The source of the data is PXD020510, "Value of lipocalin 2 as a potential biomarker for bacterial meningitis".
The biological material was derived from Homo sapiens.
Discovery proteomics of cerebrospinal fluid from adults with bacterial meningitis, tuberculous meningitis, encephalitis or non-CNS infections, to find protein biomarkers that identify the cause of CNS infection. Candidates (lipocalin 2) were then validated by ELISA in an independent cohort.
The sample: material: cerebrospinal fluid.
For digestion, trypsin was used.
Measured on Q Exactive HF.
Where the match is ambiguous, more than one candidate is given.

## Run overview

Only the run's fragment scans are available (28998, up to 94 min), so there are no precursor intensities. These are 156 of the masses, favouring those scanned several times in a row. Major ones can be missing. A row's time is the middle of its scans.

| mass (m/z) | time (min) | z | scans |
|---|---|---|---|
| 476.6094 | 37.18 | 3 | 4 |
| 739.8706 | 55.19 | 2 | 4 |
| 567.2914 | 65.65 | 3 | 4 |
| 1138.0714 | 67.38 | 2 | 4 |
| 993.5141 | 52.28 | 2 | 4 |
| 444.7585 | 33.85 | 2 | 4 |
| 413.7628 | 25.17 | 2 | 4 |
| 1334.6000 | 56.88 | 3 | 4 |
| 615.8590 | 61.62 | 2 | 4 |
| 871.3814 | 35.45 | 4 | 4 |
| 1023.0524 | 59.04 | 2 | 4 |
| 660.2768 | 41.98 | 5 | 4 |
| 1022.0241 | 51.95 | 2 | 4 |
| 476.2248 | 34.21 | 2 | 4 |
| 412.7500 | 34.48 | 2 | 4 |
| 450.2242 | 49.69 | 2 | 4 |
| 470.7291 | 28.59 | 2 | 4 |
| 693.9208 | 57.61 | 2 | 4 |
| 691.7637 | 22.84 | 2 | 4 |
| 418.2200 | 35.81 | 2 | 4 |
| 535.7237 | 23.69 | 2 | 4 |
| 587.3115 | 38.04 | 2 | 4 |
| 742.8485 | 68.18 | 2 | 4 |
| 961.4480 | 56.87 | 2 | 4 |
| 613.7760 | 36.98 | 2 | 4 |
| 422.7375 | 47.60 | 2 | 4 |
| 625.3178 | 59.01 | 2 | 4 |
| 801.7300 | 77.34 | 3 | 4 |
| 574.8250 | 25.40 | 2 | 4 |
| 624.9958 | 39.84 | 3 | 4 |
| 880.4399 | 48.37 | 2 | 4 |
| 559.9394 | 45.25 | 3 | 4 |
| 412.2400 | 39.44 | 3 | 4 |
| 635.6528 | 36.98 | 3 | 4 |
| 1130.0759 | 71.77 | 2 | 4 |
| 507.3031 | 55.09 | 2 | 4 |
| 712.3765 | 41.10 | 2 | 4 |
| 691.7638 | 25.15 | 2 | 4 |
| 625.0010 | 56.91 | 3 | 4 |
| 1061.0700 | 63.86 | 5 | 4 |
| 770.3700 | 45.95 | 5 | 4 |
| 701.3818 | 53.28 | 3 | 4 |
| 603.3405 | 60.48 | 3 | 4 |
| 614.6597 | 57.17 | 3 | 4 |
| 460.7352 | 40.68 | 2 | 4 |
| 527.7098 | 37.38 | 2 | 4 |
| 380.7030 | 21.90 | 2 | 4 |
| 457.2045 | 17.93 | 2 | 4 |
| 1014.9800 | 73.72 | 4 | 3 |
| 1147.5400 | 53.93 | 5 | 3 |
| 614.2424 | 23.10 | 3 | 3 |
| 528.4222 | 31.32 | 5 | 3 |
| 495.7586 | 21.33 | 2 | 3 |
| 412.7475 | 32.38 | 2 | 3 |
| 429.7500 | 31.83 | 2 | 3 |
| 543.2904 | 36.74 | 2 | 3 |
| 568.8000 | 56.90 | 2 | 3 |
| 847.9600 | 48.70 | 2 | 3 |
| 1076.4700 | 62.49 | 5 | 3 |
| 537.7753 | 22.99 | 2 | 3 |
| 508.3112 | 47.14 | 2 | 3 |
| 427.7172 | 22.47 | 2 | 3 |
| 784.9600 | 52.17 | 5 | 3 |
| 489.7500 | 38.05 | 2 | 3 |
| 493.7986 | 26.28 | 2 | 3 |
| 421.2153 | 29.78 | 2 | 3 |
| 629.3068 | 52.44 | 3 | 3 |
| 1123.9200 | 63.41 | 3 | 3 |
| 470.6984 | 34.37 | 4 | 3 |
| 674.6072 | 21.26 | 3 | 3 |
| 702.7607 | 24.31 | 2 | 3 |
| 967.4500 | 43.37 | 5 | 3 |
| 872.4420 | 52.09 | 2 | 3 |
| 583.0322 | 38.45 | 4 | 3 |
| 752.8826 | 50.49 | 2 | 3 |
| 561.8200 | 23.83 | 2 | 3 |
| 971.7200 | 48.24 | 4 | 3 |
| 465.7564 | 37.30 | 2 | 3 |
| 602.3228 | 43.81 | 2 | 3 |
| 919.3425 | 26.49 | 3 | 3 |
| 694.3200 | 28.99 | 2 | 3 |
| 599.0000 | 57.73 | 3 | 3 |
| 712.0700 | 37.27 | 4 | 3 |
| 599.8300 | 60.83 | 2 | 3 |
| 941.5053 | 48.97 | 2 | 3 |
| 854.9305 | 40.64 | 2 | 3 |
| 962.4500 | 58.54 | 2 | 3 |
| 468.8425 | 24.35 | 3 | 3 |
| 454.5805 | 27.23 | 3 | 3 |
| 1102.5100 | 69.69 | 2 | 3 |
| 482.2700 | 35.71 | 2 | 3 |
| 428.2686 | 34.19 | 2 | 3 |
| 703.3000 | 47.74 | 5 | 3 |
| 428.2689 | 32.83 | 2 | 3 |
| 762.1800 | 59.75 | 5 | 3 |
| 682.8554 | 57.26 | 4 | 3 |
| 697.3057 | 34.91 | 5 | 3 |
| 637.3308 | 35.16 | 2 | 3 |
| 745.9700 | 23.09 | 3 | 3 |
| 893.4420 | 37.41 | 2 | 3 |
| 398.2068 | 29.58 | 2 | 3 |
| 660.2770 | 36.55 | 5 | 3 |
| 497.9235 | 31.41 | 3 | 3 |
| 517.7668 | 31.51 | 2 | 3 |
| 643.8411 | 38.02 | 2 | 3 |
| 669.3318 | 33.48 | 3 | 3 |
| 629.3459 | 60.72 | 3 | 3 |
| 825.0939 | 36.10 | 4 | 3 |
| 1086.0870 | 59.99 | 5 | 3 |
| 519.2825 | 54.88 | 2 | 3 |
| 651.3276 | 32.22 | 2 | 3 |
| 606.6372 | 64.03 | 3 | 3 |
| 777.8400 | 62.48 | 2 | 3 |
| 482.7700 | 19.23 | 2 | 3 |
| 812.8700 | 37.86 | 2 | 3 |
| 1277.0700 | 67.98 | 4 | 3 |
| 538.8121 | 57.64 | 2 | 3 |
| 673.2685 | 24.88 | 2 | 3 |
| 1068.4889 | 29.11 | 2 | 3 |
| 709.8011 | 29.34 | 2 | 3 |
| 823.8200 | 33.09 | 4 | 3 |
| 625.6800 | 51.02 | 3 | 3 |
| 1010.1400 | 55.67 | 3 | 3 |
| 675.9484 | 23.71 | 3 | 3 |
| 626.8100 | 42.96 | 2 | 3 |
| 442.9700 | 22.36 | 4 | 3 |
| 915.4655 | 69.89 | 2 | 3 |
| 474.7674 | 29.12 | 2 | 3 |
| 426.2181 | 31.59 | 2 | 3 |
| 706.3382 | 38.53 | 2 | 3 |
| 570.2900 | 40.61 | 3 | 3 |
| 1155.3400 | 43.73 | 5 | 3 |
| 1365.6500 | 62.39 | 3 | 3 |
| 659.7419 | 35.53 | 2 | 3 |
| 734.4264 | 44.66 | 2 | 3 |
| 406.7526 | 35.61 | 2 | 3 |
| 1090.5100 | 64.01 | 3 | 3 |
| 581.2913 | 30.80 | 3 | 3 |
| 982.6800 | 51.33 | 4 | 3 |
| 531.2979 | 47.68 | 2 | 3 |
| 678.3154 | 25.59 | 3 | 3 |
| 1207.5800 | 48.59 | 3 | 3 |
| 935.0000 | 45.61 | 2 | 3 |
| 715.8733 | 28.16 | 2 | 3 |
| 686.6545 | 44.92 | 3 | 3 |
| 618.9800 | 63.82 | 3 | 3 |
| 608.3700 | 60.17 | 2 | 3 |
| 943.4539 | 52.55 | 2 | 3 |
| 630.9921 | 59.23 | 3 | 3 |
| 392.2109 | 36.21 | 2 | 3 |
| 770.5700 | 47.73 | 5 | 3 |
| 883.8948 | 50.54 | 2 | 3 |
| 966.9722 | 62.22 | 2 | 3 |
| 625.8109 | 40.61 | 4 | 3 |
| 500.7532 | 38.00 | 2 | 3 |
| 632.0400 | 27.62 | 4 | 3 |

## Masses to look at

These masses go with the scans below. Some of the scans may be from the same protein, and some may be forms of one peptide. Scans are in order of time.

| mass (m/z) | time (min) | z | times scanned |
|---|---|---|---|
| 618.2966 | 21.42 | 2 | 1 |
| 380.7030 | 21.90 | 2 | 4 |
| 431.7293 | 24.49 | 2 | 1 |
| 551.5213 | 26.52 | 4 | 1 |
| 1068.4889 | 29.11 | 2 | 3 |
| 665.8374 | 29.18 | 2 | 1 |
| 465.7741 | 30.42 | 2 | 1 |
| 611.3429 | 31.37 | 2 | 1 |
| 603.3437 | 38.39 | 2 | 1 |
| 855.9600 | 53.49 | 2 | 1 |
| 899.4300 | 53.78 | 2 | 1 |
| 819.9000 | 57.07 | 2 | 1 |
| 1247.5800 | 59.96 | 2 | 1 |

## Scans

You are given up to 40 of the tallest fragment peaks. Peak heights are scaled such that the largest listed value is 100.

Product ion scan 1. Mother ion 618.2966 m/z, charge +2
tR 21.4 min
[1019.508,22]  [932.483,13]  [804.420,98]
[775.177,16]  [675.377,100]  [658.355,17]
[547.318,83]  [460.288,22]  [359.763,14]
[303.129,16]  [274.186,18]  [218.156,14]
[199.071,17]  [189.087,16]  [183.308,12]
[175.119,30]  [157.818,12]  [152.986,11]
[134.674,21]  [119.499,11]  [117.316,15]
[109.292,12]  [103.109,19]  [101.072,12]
Fragment assignments: y1 175.12, y2 274.19, y4 460.29, y5 547.32, y6 675.38, y7 804.42, y8 932.48, y9 1019.51, y6-NH3 658.36, b2-H2O 199.07, a2 189.09, SSQ internal 303.13, imm. Q 101.07
Proposed peptide: ESSQEQSSVVR - high, 99%

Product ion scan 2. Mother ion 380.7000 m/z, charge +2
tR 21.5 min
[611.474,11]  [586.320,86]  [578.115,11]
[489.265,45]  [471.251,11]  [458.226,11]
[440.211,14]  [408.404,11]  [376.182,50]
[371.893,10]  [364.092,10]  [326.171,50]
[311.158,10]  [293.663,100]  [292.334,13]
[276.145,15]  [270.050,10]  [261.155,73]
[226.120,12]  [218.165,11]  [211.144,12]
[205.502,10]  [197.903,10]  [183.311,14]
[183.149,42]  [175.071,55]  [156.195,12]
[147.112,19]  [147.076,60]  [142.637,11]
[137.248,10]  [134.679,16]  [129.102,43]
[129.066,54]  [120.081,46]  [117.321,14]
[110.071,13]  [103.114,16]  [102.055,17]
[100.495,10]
Fragment assignments: y1 147.11, y2 261.16, y3 376.18, y4 489.27, y5 586.32, y5 2+ 293.66, b2 175.07, y1-H2O 129.10, y4-H2O 471.25, a2 147.08, PL-CO internal 183.15, PL internal 211.14, PLD internal 326.17, PLDN internal 440.21
Proposed peptide: SSPLDNK - fairly high, 90%

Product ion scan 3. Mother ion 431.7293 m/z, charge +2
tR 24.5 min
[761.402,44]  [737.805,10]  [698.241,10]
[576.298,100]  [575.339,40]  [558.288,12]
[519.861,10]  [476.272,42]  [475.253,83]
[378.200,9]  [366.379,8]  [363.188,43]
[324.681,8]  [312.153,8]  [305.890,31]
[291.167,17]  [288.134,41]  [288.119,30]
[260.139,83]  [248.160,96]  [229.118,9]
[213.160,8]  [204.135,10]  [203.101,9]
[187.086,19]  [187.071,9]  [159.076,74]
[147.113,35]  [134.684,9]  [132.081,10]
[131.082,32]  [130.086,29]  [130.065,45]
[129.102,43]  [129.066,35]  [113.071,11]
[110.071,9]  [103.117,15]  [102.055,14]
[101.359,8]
Fragment assignments: y1 147.11, y2 248.16, y3 363.19, y4 476.27, y5 575.34, y7 761.40, b2 159.08, b3 288.12, y1-H2O 129.10, y1-NH3 130.09, a2 131.08, GE internal 187.07, VL internal 213.16, EV internal 229.12, imm. E 102.06
Proposed peptide: TGEVLDTK - high, 99%

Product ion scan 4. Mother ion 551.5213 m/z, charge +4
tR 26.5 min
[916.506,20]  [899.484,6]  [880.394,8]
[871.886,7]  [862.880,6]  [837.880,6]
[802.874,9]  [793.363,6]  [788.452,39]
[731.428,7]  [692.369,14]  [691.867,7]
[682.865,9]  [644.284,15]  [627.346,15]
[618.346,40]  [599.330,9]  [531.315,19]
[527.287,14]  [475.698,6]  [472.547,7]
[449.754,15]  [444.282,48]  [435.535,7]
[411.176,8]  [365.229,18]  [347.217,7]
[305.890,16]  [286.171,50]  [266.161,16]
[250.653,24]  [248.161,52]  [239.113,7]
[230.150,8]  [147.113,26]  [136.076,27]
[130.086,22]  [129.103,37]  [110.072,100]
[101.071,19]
Fragment assignments: y1 147.11, y2 248.16, y4 444.28, y5 531.32, y6 618.35, y7 731.43, y8 788.45, y9 916.51, y10 2+ 527.29, y12 2+ 627.35, y13 2+ 691.87, y14 2+ 802.87, b2 266.16, b3 365.23, b5 599.33, b6 2+ 411.18, b7 2+ 475.70, b10 2+ 644.28, b11 3+ 472.55, b13 2+ 793.36, b15 2+ 880.39, y1-H2O 129.10, y1-NH3 130.09, y2-H2O 230.15, y9-NH3 899.48, y9-H2O 2+ 449.75, y13-H2O 2+ 682.87, b3-H2O 347.22, b15-NH3 2+ 871.89, TH internal 239.11, imm. Q 101.07, imm. H 110.07, imm. Y 136.08
Proposed peptide: HKVYAC[+119.0041]EVTHQGLSSPVTK - low, 40%

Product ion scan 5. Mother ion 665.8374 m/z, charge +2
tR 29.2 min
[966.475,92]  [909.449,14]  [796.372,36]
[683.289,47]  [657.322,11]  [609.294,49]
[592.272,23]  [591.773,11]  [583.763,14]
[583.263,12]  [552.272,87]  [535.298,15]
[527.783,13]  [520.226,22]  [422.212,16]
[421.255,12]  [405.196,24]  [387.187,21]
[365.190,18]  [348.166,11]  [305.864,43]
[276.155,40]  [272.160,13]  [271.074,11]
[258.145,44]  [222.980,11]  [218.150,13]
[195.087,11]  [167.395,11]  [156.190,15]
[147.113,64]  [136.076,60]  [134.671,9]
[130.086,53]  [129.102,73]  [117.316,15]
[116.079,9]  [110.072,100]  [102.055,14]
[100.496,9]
Fragment assignments: y1 147.11, y2 276.16, y3 405.20, y4 520.23, y5 683.29, y6 796.37, y7 909.45, y8 966.48, y9 2+ 552.27, y10 2+ 609.29, b3 365.19, b4 422.21, b5 535.30, y1-H2O 129.10, y1-NH3 130.09, y2-H2O 258.15, y3-H2O 387.19, b3-NH3 348.17, precursor-NH3 2+ 657.32, HG internal 195.09, HGIL internal 421.26, imm. E 102.06, imm. H 110.07, imm. Y 136.08
Proposed peptide: INHGILYDEEK - high, 99%

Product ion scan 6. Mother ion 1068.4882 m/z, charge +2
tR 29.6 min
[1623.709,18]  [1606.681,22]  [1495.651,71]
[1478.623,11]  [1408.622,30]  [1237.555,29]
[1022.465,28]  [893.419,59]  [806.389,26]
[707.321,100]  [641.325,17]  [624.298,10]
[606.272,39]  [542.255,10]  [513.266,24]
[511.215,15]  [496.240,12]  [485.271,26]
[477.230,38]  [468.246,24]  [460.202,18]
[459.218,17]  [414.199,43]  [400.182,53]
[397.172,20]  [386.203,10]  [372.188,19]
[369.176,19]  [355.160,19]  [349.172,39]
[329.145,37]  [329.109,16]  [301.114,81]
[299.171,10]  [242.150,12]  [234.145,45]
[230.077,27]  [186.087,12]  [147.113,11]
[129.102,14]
Fragment assignments: y1 147.11, y2 234.15, y3 349.17, y4 477.23, y5 606.27, y6 707.32, y7 806.39, y8 893.42, y9 1022.47, y11 1237.56, y13 1408.62, y14 1495.65, y15 1623.71, b3 329.15, b4 400.18, b5 513.27, b6 641.33, y1-H2O 129.10, y4-H2O 459.22, y4-NH3 460.20, y14-NH3 1478.62, y15-NH3 1606.68, b5-NH3 496.24, b6-NH3 624.30, a4 372.19, a5 485.27, NA internal 186.09, DN internal 230.08, LQ internal 242.15, NAL internal 299.17, DNA internal 301.11, LQSG internal 386.20, DNAL internal 414.20
Proposed peptide: VDNALQSGNSQESVTEQDSK - high, 99%

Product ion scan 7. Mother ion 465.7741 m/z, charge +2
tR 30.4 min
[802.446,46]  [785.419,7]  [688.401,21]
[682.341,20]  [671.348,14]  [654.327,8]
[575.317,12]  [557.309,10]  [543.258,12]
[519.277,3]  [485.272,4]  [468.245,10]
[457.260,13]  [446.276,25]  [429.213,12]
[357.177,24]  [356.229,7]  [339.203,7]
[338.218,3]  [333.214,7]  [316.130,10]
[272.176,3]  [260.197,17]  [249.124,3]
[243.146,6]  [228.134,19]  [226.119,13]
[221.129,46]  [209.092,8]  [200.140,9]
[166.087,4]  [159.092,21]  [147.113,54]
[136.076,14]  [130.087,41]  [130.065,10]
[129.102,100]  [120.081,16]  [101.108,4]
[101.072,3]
Fragment assignments: y1 147.11, y2 260.20, y3 446.28, y4 575.32, y5 688.40, y6 802.45, b2 243.15, b3 356.23, b4 485.27, b5 671.35, y1-H2O 129.10, y1-NH3 130.09, y4-H2O 557.31, y6-NH3 785.42, b2-NH3 226.12, b3-H2O 338.22, b3-NH3 339.20, b4-NH3 468.25, b5-NH3 654.33, a1 101.11, precursor-NH3 2+ 457.26, NI-CO internal 200.14, NI internal 228.13, EW internal 316.13, NIE internal 357.18, IEW internal 429.21, NIEW internal 543.26, imm. W 159.09
Proposed peptide: KNIEWLK - high, 99%

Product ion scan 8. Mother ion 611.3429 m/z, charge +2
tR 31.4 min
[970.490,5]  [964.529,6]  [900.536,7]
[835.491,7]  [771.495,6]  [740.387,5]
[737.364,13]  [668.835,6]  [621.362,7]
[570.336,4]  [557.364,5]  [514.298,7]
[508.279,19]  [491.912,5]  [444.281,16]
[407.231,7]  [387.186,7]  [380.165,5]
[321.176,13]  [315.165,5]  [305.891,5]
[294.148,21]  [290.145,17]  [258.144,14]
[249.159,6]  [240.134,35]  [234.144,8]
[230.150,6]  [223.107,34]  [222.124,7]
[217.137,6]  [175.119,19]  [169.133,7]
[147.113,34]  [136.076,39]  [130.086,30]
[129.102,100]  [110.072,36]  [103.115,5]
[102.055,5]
Fragment assignments: y1 147.11, y2 294.15, y3 407.23, y4 508.28, y5 621.36, y7 835.49, y8 964.53, b2 258.14, b3 387.19, y1-H2O 129.10, y1-NH3 130.09, y4-CH4SO 444.28, y5-CH4SO 557.36, y7-CH4SO 771.50, y8-CH4SO 900.54, b2-H2O 240.13, a1 102.06, a2 230.15
Proposed peptide: EKETLITIM[Oxidation]K - high, 99%

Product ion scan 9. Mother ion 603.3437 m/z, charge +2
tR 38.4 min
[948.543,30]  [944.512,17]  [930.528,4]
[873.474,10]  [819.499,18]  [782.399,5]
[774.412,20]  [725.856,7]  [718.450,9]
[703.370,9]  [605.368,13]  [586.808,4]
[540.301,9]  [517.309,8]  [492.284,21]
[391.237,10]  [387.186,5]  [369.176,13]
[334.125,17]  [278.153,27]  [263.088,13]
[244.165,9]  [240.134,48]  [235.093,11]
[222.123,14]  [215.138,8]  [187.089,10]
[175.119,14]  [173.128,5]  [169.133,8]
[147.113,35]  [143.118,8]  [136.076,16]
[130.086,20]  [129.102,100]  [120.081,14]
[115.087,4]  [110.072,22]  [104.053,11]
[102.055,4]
Against scan 8, the neutral mass is about 16.00 Da lighter. Shared peaks include that scan's b3 and y1. Shifted by that mass: that scan's y2 to 278.15, y3 to 391.24, y4 to 492.28, y5 to 605.37, y7 to 819.50.
Fragment assignments: y1 147.11, y2 278.15, y3 391.24, y4 492.28, y5 605.37, y6 718.45, y7 819.50, y8 948.54, b3 387.19, y1-H2O 129.10, y1-NH3 130.09, y8-H2O 930.53, b2-H2O 240.13, b3-H2O 369.18, a1 102.06, TL internal 215.14, imm. M 104.05
Proposed peptide: EKETLITIMK - high, 99%

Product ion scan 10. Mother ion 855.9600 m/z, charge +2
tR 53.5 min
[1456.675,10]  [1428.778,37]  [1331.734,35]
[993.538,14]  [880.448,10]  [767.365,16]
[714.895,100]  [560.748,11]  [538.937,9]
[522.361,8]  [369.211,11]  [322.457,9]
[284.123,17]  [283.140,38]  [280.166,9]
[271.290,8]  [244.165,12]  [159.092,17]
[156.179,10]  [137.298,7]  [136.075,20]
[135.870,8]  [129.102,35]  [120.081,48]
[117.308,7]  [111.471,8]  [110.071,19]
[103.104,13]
Fragment assignments: y6 767.37, y7 880.45, y8 993.54, y11 1331.73, y12 1428.78, y12 2+ 714.90, b3 283.14, imm. Y 136.08
Proposed peptide: PGQPPQLLIYEVSNR - fairly high, 90%

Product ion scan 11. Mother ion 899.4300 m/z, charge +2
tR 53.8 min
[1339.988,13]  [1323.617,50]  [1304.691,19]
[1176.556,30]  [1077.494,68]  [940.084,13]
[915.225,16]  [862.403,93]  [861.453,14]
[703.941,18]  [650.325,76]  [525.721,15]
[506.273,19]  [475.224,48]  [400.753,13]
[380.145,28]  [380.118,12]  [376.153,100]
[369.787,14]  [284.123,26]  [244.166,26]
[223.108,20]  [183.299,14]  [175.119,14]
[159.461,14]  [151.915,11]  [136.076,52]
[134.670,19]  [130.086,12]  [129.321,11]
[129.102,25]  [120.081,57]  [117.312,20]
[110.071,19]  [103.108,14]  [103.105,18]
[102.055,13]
Fragment assignments: y1 175.12, y4 506.27, y6 650.33, y8 862.40, y10 1077.49, y11 1176.56, b3 376.15, b4 475.22, imm. F 120.08, imm. Y 136.08
Proposed peptide: DLM[Oxidation]VFVTNPDGSPAYR - high, 99%

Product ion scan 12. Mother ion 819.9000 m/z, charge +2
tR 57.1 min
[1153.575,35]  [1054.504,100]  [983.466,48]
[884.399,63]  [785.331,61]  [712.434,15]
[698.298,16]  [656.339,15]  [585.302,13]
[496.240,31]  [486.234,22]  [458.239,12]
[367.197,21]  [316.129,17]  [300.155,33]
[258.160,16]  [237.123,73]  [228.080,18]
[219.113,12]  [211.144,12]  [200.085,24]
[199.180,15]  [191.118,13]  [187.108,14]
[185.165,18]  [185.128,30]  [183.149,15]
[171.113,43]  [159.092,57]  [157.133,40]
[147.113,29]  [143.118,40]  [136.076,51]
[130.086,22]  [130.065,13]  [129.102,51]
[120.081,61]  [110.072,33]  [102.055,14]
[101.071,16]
Fragment assignments: y1 147.11, y8 884.40, y9 983.47, y10 1054.50, y11 1153.58, b2 171.11, b3 300.16, b4 486.23, b5 585.30, b6 656.34, y1-H2O 129.10, y1-NH3 130.09, a2 143.12, a4 458.24, EW internal 316.13, imm. E 102.06, imm. Y 136.08, imm. W 159.09
Proposed peptide: GLEWVAVISYDGSN[Deamidated]K - fairly high, 90%

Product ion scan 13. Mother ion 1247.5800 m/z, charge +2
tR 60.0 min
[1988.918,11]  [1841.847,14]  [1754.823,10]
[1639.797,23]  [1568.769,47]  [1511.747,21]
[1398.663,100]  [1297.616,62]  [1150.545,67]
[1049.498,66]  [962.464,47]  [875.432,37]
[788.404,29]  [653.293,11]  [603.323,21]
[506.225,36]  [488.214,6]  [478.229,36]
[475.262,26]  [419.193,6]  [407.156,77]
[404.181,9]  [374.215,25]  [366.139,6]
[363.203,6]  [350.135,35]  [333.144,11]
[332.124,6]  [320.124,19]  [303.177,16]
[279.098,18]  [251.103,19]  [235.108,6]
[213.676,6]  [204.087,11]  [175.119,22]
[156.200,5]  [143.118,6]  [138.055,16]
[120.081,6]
Fragment assignments: y1 175.12, y2 303.18, y3 374.22, y4 475.26, y5 603.32, y7 788.40, y8 875.43, y9 962.46, y10 1049.50, y11 1150.55, y12 1297.62, y13 1398.66, y14 1511.75, y15 1568.77, y16 1639.80, y17 1754.82, y18 1841.85, y19 1988.92, b2 279.10, b3 350.14, b4 407.16, b5 506.23, b6 653.29, b3-H2O 332.12, b5-H2O 488.21, a2 251.10, a5 478.23, YA internal 235.11, imm. F 120.08
Proposed peptide: DYAGVFSDAGLTFTSSSGQQTAQR - high, 99%

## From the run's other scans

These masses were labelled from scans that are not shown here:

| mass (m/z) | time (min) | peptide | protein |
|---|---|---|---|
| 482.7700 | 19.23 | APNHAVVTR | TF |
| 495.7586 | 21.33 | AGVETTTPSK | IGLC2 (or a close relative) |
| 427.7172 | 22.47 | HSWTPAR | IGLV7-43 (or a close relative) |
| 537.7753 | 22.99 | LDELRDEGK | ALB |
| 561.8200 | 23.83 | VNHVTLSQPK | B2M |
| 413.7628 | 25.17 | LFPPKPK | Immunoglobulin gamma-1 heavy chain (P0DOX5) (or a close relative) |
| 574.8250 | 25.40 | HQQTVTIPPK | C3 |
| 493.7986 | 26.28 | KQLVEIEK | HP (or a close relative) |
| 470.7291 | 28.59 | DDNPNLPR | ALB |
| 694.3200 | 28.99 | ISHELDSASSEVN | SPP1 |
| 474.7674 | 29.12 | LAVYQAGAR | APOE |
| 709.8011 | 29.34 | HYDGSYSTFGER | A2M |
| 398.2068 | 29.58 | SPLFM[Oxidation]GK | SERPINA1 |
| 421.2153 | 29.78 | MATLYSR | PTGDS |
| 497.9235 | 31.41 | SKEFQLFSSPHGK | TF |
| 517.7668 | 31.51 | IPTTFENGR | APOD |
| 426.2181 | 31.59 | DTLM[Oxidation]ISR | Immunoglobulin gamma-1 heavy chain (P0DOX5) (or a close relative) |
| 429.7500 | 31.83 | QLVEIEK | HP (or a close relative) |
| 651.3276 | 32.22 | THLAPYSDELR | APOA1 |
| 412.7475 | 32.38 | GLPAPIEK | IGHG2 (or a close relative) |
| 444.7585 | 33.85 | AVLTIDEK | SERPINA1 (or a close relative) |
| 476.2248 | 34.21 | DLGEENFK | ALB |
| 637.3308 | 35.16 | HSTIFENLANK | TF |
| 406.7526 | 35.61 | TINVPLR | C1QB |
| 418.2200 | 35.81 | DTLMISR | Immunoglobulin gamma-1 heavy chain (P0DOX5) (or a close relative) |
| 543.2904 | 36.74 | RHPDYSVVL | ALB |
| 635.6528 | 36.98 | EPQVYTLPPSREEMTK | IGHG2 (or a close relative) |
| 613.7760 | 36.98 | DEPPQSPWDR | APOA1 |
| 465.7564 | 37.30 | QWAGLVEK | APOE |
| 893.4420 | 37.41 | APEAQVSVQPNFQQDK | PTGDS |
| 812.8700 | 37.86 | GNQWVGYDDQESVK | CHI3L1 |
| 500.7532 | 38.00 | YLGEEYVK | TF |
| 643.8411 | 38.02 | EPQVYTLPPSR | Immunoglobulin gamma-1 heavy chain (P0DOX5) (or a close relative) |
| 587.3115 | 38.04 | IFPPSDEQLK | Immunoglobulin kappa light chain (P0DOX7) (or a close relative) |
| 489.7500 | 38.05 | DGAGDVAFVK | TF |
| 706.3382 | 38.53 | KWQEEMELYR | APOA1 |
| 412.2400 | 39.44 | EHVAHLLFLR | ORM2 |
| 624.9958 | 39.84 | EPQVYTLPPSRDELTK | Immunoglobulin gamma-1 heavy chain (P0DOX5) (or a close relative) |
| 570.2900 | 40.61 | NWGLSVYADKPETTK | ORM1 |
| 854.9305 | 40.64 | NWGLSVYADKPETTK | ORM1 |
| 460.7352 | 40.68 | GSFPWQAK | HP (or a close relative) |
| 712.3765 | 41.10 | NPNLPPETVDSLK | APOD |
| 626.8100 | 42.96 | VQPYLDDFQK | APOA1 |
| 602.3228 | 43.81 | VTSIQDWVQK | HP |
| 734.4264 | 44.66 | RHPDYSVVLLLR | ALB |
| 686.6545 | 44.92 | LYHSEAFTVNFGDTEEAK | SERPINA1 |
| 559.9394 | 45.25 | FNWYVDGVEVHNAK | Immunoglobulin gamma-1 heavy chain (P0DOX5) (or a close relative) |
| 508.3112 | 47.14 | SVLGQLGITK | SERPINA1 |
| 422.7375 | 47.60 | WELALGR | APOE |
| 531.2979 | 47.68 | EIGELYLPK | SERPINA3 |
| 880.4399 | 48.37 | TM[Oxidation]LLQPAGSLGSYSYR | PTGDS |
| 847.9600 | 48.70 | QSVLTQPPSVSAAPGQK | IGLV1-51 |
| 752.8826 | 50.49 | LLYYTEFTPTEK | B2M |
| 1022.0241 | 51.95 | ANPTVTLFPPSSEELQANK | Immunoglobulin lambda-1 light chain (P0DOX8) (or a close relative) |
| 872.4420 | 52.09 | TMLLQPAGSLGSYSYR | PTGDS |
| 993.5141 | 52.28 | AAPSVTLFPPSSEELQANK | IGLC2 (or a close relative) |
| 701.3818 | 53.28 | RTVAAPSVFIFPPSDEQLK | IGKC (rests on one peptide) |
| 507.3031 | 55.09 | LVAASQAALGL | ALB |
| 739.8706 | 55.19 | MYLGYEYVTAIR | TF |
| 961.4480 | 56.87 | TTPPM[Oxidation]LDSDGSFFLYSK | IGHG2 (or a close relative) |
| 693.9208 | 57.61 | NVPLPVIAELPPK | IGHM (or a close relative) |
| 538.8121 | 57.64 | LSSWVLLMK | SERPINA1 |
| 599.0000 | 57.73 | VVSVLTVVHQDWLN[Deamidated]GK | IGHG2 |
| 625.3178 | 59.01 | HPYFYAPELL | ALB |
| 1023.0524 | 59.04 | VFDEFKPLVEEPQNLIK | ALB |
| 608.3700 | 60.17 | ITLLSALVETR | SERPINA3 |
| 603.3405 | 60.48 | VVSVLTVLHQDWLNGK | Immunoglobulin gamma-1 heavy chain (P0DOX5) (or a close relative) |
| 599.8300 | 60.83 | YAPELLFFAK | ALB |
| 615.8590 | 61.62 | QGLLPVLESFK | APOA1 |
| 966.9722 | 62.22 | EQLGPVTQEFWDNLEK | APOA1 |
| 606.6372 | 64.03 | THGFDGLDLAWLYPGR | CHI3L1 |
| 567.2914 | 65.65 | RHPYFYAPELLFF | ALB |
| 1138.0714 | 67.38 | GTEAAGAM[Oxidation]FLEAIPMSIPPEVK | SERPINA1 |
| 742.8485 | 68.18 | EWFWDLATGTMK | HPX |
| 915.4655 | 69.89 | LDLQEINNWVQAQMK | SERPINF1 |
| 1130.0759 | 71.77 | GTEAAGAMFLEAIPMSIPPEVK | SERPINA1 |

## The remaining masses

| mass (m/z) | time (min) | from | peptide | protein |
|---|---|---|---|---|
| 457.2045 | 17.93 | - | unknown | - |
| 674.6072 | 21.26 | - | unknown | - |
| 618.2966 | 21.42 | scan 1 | ESSQEQSSVVR | KLK6 |
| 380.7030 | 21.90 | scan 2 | SSPLDNK | SCG3 |
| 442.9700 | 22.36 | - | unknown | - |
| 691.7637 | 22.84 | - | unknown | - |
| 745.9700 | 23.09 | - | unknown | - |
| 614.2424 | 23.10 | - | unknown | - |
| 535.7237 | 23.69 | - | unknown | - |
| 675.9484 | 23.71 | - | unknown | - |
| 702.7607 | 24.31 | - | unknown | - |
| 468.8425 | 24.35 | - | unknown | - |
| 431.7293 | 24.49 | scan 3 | TGEVLDTK | FAM3C |
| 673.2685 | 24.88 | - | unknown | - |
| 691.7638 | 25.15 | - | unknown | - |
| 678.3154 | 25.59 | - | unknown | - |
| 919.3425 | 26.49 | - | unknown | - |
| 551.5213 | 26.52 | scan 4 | HKVYAC[+119.0041]EVTHQGLSSPVTK (only a guess) | Immunoglobulin kappa light chain (P0DOX7) (or a close relative), if the peptide is right |
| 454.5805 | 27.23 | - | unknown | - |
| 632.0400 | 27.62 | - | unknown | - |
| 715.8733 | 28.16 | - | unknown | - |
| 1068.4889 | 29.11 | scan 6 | VDNALQSGNSQESVTEQDSK | Immunoglobulin kappa light chain (P0DOX7) (or a close relative) |
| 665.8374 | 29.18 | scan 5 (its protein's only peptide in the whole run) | INHGILYDEEK | CFHR1 (or a close relative) (rests on one peptide) |
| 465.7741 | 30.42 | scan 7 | KNIEWLK | SCG3 |
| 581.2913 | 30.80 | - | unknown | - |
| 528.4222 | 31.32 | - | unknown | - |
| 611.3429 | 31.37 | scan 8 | EKETLITIM[Oxidation]K | SCG3 |
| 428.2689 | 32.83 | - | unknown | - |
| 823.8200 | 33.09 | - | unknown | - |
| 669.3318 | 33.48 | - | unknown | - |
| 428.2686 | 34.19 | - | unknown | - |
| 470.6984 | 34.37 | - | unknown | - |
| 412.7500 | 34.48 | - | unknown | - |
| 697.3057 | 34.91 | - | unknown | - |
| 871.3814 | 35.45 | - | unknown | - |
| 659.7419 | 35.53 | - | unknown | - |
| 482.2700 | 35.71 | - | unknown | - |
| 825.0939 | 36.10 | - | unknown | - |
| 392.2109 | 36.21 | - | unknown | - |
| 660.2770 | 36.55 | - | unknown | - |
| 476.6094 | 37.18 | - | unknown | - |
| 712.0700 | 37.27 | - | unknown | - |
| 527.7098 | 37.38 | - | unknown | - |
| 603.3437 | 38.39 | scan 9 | EKETLITIMK | SCG3 |
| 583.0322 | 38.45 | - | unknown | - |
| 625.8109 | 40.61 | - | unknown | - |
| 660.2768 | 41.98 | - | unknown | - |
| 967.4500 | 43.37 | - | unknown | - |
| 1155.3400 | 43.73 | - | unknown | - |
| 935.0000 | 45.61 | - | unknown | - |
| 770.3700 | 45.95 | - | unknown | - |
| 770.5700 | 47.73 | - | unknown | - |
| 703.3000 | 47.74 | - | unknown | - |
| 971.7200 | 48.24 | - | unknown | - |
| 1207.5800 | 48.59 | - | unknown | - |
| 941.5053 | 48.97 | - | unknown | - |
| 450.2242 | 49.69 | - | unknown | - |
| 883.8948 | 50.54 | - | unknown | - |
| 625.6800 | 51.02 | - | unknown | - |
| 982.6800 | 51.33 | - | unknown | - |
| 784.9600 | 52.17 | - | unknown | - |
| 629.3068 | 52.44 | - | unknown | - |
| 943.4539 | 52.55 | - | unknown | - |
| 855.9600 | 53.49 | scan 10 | PGQPPQLLIYEVSNR | IGKV2D-29 |
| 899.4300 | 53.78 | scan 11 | DLM[Oxidation]VFVTNPDGSPAYR | C3 |
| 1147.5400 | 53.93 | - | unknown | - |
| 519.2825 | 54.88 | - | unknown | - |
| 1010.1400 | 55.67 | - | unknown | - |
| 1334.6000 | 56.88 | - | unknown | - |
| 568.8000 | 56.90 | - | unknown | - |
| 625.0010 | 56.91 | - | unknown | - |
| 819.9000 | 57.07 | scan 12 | GLEWVAVISYDGSN[Deamidated]K | IGHV3-30-5 (or a close relative) |
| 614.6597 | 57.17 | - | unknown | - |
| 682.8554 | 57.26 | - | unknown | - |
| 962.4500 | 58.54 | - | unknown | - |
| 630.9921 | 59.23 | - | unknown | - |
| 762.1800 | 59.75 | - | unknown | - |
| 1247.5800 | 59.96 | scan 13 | DYAGVFSDAGLTFTSSSGQQTAQR | C3 |
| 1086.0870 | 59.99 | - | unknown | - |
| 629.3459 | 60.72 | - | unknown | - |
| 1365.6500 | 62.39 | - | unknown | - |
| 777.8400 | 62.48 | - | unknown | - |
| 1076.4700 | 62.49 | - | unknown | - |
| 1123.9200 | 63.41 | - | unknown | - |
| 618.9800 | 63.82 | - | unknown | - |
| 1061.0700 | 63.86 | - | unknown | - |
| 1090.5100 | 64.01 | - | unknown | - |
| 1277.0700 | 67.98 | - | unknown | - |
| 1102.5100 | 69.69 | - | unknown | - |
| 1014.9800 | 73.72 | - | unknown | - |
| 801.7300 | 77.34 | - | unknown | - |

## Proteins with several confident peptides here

- Scans 2, 7, 8 and 9: 3 peptides of Secretogranin-3 (SCG3, Q8WXD2). These scans cover residues 96-102, 295-304 and 414-420 of its 468 residues.
- Scans 11 and 13: 2 peptides of Complement C3 (C3, P01024). These scans cover residues 371-386 and 634-657 of its 1663 residues.